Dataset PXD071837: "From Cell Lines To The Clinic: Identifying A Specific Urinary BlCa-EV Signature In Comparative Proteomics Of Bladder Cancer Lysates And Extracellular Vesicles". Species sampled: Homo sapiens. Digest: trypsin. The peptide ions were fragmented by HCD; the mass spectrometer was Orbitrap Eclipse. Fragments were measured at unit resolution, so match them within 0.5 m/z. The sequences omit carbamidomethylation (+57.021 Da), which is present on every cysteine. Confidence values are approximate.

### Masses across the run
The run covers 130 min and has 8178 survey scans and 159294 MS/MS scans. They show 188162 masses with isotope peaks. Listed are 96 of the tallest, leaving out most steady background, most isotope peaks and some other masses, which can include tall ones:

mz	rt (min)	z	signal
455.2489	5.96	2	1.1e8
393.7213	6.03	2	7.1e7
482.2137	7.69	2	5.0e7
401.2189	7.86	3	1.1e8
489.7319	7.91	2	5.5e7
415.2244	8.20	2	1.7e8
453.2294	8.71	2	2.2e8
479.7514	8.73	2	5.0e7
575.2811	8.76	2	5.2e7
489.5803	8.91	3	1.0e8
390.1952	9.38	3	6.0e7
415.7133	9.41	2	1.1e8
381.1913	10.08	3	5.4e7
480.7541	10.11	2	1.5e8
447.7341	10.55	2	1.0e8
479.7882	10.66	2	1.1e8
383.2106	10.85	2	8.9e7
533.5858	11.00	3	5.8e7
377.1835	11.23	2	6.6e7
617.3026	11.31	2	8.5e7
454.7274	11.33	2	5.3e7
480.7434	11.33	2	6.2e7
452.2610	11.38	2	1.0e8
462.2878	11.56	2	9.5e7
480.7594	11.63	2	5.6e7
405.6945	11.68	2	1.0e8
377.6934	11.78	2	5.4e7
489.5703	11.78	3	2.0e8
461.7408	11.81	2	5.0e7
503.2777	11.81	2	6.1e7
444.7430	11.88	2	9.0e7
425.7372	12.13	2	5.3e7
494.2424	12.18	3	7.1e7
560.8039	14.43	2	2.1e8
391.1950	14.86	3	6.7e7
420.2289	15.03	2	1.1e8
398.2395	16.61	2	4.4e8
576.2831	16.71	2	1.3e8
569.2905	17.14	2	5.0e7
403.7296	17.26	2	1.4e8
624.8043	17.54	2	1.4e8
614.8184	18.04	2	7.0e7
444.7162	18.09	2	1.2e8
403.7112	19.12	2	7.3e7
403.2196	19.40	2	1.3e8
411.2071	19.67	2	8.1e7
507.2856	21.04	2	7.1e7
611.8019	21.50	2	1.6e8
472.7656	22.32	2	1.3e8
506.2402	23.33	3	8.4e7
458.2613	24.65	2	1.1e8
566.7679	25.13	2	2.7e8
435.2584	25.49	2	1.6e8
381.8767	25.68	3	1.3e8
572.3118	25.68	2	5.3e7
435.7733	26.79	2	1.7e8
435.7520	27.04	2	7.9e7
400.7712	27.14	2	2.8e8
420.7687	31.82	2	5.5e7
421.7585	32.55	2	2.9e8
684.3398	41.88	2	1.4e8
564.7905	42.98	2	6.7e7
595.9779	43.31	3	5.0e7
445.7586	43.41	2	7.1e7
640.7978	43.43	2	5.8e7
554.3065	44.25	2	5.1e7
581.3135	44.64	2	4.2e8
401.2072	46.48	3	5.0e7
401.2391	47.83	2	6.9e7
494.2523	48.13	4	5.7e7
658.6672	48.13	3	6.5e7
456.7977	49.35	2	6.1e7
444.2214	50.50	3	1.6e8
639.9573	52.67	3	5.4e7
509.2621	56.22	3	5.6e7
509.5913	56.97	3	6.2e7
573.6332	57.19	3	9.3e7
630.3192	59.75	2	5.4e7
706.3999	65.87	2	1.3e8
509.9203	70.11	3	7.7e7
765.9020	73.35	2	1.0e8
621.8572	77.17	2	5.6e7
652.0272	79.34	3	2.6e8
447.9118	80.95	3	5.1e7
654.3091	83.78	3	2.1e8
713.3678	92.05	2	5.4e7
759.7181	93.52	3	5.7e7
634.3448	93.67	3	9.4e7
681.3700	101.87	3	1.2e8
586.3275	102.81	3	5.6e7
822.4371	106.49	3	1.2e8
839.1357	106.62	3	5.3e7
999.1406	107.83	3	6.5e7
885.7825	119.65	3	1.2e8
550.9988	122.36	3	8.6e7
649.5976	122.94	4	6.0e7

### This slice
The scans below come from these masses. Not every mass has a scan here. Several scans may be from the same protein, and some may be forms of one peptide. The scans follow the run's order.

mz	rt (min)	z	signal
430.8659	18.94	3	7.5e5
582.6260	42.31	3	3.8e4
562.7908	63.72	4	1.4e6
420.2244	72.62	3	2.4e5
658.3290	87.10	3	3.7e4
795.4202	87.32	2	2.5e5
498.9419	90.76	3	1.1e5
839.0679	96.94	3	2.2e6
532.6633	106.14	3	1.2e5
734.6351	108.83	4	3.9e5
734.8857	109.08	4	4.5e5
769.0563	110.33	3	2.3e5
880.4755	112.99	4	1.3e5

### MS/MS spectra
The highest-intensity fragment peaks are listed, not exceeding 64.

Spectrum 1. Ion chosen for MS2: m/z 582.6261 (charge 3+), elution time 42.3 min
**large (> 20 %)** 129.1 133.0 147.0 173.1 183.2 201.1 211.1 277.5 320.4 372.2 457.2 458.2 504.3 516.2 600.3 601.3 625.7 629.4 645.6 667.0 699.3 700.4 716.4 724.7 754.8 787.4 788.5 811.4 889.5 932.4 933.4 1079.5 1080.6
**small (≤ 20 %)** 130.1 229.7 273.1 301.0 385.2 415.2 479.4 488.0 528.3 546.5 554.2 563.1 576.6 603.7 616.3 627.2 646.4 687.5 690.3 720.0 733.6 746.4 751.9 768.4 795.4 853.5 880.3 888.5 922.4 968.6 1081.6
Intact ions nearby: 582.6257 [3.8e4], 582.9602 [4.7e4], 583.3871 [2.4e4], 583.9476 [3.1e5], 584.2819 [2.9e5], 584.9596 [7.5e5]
Match: RYHPLFGNQEELDK (confidence 0.99)
Explained peaks:
mz,ion
129.1,a(1) or y(1)-H2O
147.0,y(1)
457.2,b(3)
458.2,b(3) isotope
504.3,y(4)
554.2,b(4)
576.6,precursor-H2O+++
616.3,y(5)-NH3
645.6,y(11)++
795.4,y(13)++
932.4,y(8)
933.4,y(8) isotope
1079.5,y(9)
1080.6,y(9) isotope

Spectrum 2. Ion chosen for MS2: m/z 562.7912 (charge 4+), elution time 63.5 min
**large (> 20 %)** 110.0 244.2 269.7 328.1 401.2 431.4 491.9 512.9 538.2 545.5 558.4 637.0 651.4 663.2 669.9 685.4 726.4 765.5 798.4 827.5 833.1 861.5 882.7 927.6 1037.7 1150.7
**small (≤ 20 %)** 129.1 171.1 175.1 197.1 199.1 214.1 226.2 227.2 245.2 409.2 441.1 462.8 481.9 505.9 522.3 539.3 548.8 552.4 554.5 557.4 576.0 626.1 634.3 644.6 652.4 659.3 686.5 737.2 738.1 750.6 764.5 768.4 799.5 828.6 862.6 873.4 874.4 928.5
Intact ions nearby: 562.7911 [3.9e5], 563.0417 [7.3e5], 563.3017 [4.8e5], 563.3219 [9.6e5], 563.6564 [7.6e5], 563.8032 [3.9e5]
Match: LGSFESVHLGSPCLLEALYR (confidence 0.90) or QLVARPDVVEMHDVTAQDPK (confidence 0.05)
Different peptides fit this precursor.
Explained peaks for the leading candidate:
mz,ion
110.0,Imm-H
171.1,b(2)
175.1,y(1)
226.2,y(3)++
522.3,y(4)
548.8,b(11)-H2O++
634.3,y(5)-NH3
651.4,y(5)
652.4,y(5) isotope
764.5,y(6)
1037.7,y(8) or b(19)++

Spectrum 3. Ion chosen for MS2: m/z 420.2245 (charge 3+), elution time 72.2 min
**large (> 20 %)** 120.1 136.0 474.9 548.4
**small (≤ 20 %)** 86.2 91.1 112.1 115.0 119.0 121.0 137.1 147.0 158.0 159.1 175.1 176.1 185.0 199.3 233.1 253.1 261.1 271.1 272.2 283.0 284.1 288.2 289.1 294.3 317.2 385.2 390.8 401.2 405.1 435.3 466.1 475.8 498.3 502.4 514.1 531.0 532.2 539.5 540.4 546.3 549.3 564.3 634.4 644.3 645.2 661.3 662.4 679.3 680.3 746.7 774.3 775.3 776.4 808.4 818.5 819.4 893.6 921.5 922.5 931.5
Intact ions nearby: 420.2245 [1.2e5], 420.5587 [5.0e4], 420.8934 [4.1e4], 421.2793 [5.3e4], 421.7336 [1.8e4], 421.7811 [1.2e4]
Match: NRLETPMELR (confidence 0.98)
Explained peaks:
mz,ion
86.2,Imm-L/I
136.0,b(2)++
175.1,y(1)
253.1,b(2)-H2O
288.2,y(2)
548.4,y(4)
549.3,y(4) isotope

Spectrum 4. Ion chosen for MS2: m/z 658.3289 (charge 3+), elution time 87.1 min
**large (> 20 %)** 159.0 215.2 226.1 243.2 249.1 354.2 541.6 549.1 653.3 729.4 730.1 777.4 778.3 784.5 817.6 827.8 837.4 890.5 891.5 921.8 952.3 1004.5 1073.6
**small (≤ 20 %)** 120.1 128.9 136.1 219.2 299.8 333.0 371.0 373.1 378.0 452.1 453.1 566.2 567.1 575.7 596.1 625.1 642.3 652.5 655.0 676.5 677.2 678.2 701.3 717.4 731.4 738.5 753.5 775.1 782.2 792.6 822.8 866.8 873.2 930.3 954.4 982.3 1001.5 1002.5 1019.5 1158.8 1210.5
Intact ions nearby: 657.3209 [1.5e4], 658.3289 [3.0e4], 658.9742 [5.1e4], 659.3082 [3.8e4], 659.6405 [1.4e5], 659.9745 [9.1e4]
Match: EHWLYPQQITTNQWK as its M+1 isotope (confidence 0.98)
Explained peaks:
mz,ion
136.1,Imm-Y
159.0,Imm-W
249.1,b(2)-H2O
333.0,y(2)
453.1,b(3)
541.6,b(8)++
566.2,b(4)
676.5,y(5)
701.3,a(5)
729.4,b(5)
777.4,y(6)
890.5,y(7)
891.5,y(7) isotope
921.8,y(14)++
954.4,b(7)

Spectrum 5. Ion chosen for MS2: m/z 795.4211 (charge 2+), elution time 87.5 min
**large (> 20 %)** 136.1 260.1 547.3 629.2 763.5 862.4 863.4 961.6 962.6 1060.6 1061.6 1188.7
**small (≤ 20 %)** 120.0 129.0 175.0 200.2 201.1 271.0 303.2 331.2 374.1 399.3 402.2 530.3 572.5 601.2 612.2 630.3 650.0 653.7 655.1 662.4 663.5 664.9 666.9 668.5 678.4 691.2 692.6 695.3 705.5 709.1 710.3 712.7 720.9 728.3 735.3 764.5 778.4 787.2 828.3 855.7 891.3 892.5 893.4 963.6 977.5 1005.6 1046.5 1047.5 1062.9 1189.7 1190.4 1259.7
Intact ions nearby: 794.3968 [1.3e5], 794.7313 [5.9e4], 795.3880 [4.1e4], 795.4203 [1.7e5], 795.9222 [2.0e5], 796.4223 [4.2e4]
Match: AMGAAQVVVTDLSATR (confidence 0.99)
Explained peaks:
mz,ion
175.0,y(1) or a(2)
260.1,b(3)
303.2,a(4)
331.2,b(4)
374.1,a(5)
402.2,b(5)
530.3,b(6)
547.3,y(5)
612.2,b(7)-NH3
629.2,b(7)
630.3,b(7) isotope
662.4,y(6)
728.3,b(8)
763.5,y(7)
764.5,y(7) isotope
862.4,y(8)
863.4,y(8) isotope
961.6,y(9)
962.6,y(9) isotope
1060.6,y(10)
1061.6,y(10) isotope
1188.7,y(11)
1189.7,y(11) isotope
1259.7,y(12)

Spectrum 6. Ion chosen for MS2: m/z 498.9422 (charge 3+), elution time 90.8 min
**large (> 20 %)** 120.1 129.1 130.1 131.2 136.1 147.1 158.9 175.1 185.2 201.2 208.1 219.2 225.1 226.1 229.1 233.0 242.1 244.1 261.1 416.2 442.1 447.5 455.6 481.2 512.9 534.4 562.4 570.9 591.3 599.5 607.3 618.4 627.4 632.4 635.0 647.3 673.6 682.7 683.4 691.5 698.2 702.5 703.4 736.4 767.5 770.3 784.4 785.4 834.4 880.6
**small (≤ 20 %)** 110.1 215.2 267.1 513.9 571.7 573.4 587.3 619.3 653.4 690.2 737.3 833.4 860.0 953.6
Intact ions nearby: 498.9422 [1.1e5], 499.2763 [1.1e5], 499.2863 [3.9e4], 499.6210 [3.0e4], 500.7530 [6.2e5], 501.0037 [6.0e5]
Match: LQIDIQHLCLNK (confidence 0.99)
Explained peaks:
mz,ion
110.1,Imm-H
129.1,y(1)-H2O
131.2,y(2)++
147.1,y(1)
242.1,b(2)
244.1,y(2)-NH3
261.1,y(2)
481.2,b(8)++
534.4,y(4)
570.9,y(9)++
627.4,y(10)++
647.3,y(5)
691.5,y(11)++
784.4,y(6)
785.4,y(6) isotope

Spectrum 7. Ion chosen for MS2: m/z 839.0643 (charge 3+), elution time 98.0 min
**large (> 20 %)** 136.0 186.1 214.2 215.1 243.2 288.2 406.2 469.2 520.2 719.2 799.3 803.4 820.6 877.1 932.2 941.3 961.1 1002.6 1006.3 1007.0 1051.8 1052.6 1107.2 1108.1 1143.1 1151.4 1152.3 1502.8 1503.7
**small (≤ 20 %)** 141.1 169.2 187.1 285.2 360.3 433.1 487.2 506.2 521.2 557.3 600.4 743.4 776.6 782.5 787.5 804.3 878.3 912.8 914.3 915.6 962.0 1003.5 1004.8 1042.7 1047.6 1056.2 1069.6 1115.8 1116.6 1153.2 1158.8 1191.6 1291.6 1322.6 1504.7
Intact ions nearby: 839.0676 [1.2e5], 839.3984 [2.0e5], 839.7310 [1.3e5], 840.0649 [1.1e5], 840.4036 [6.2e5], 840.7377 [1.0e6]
Match: NVAQYN[+0.9840]ANHPDFPMQIEQLER (confidence 0.20) or NVAQYNANHPDFPMQIEQLER as its M+1 isotope (confidence 0.10) or another sequence or form (confidence 0.70)
Explained peaks for the leading candidate:
mz,ion
136.0,Imm-Y
186.1,a(2)
214.2,b(2)
285.2,b(3)
787.5,y(6)
820.6,y(13)++
915.6,y(7)
1051.8,y(17)++
1151.4,y(19)++
1502.8,y(12)
1503.7,y(12) isotope

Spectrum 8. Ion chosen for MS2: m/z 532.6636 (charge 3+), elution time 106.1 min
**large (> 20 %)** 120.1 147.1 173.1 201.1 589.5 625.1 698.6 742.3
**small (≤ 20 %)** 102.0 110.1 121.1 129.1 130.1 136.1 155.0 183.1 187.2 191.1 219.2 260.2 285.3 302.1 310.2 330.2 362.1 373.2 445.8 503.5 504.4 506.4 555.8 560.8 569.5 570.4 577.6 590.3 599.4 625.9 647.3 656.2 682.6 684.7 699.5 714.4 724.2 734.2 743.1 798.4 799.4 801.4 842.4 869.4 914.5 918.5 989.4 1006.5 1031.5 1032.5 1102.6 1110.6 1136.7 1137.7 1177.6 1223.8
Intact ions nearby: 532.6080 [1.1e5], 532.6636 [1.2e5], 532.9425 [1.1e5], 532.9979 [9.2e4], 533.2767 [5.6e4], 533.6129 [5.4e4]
Match: LSSIRLEDLPVIIK (confidence 0.99)
Explained peaks:
mz,ion
129.1,y(1)-H2O
147.1,y(1)
173.1,a(2)
183.1,b(2)-H2O
187.2,y(3)++
201.1,b(2)
260.2,y(2)
285.3,y(5)++
373.2,y(3)
569.5,y(5)
589.5,y(10)-H2O++
682.6,y(6)
698.6,y(12)++
742.3,y(13)++
914.5,b(8)
1223.8,b(11)

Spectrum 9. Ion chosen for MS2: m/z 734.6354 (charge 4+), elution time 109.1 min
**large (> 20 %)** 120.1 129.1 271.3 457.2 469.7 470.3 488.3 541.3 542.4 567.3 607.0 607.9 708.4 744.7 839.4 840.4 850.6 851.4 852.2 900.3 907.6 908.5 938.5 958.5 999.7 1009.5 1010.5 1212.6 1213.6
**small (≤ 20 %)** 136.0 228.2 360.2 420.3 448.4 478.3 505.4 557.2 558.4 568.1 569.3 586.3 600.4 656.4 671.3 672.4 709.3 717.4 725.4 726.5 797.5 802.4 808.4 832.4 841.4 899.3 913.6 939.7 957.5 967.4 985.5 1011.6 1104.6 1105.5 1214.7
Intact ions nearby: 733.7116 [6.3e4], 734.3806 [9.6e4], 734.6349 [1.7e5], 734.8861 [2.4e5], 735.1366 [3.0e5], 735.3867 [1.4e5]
Match: HNLITEMVALNPDFKPPADYKPPATR (confidence 0.99)
Explained peaks:
mz,ion
120.1,Imm-F
136.0,Imm-Y
271.3,y(5)++
420.3,b(7)++
469.7,b(8)++
478.3,b(4)
505.4,b(9)++
541.3,y(5)
542.4,y(5) isotope
567.3,y(15)+++
607.0,y(11)++
708.4,b(6)
709.3,b(6) isotope
725.4,b(13)++
744.7,y(13)++
802.4,y(14)++
832.4,y(7)
839.4,b(7)
840.4,b(7) isotope
850.6,y(15)++
907.6,y(16)++
938.5,b(8)
939.7,b(8) isotope
999.7,y(18)++
1009.5,b(9)
1010.5,b(9) isotope
1104.6,b(10)-H2O
1212.6,y(11)
1213.6,y(11) isotope

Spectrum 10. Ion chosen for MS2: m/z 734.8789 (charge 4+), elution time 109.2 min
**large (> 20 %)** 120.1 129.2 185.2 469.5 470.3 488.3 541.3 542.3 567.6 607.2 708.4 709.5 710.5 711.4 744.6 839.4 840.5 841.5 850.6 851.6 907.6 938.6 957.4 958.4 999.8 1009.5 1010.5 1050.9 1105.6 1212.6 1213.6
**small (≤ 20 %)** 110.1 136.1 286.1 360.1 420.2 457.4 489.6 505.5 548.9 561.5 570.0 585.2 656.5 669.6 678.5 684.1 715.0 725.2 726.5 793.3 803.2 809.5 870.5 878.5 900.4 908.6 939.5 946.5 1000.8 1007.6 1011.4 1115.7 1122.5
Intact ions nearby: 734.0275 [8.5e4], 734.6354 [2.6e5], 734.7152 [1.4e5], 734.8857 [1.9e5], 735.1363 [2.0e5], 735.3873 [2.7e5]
Against scan 9, the neutral mass is about 0.97 Da heavier. Recurring here: scan 9's b(8), b(9), b(9)++, y(5), y(11), y(13)++, y(15)++ and y(15)+++.
Match: HNLITEMVALN[+0.9840]PDFKPPADYKPPATR (confidence 0.55) or HN[+0.9840]LITEMVALNPDFKPPADYKPPATR (confidence 0.05) or another sequence or form (confidence 0.40)
The doubt is over which residue is modified.
Explained peaks for the leading candidate:
mz,ion
110.1,Imm-H
120.1,Imm-F
136.1,Imm-Y
420.2,b(7)++
505.5,b(9)++
541.3,y(5)
567.6,y(15)+++
708.4,b(6)
709.5,b(6) isotope
744.6,y(13)++
839.4,b(7)
850.6,y(15)++
938.6,b(8)
939.5,b(8) isotope
1009.5,b(9)
1010.5,b(9) isotope
1105.6,b(10)-NH3
1122.5,b(10)
1212.6,y(11)
1213.6,y(11) isotope

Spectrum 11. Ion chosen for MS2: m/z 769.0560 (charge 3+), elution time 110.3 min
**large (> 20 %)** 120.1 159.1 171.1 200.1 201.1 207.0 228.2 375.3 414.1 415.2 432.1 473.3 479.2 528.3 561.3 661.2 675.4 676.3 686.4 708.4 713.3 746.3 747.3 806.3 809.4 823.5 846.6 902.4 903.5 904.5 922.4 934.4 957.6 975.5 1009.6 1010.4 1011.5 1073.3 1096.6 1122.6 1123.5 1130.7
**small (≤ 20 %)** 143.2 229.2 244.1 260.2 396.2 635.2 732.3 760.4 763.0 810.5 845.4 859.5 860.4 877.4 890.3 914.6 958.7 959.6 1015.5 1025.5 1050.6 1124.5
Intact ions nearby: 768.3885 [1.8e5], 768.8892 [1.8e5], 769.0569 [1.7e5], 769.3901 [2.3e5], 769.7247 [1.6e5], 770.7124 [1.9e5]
Match: AVAGASAMFAGLQDLGVANGEDLK (confidence 0.99)
Explained peaks:
mz,ion
120.1,Imm-F
143.2,a(2)
171.1,b(2)
260.2,y(2)
375.3,y(3)
528.3,b(7)
561.3,y(5)
675.4,y(6)
686.4,y(13)++
746.3,y(7)
763.0,precursor-H2O+++
806.3,b(9)
845.4,y(8)
859.5,b(10)-H2O
877.4,b(10)
902.4,y(9)
934.4,b(11)
1015.5,y(10)

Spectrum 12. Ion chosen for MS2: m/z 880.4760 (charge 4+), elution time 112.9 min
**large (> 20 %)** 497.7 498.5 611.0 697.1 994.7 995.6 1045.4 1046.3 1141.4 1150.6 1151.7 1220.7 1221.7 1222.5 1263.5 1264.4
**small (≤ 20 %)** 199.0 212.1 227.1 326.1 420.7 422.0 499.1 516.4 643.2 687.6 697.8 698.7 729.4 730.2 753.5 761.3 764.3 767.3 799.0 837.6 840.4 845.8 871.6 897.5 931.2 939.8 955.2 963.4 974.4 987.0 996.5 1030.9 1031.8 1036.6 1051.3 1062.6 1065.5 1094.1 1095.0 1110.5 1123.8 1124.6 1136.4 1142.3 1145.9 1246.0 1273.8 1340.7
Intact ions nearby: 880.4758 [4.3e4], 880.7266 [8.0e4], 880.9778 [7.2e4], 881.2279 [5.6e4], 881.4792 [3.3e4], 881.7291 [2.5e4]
Match: PNNLSLVVHGPGDLRLENYPIPEPGPNEVLLR (confidence 0.90)
Explained peaks:
mz,ion
212.1,b(2)
326.1,b(3)
420.7,y(7)++
497.7,y(9)++
516.4,b(10)++
611.0,y(11)++
767.3,b(21)+++
837.6,b(8)
840.4,y(7)
897.5,y(8)
963.4,b(18)++
974.4,b(9)
994.7,y(9)
995.6,y(9) isotope
1045.4,b(19)++
1065.5,y(29)+++
1123.8,y(10)
1124.6,y(10) isotope
1150.6,b(21)++
1220.7,y(11)
1221.7,y(11) isotope
1263.5,b(23)++
1340.7,b(25)++

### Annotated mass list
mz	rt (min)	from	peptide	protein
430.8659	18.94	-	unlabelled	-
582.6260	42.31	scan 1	RYHPLFGNQEELDK	ARAP1
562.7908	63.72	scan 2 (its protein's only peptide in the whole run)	LGSFESVHLGSPCLLEALYR	CYP24A1 (rests on one peptide)
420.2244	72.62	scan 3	NRLETPMELR	VPS13D
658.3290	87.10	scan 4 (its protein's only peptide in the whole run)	EHWLYPQQITTNQWK as its M+1 isotope	TRMT12 (rests on one peptide)
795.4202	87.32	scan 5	AMGAAQVVVTDLSATR	SORD
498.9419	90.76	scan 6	LQIDIQHLCLNK	TRMT13
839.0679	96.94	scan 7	NVAQYN[+0.9840]ANHPDFPMQIEQLER (only a guess)	DYNC1H1, if the peptide is right
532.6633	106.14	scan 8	LSSIRLEDLPVIIK	FANCD2
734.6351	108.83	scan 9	HNLITEMVALNPDFKPPADYKPPATR	SF1
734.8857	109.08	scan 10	HNLITEMVALN[+0.9840]PDFKPPADYKPPATR (uncertain)	SF1, if the peptide is right
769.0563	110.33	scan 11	AVAGASAMFAGLQDLGVANGEDLK	NELFB
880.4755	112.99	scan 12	PNNLSLVVHGPGDLRLENYPIPEPGPNEVLLR	SORD

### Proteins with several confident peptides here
- Scans 5 and 12: 2 peptides of Sorbitol dehydrogenase (SORD, Q00796). These scans cover residues 7-38 and 194-209 of its 357 residues.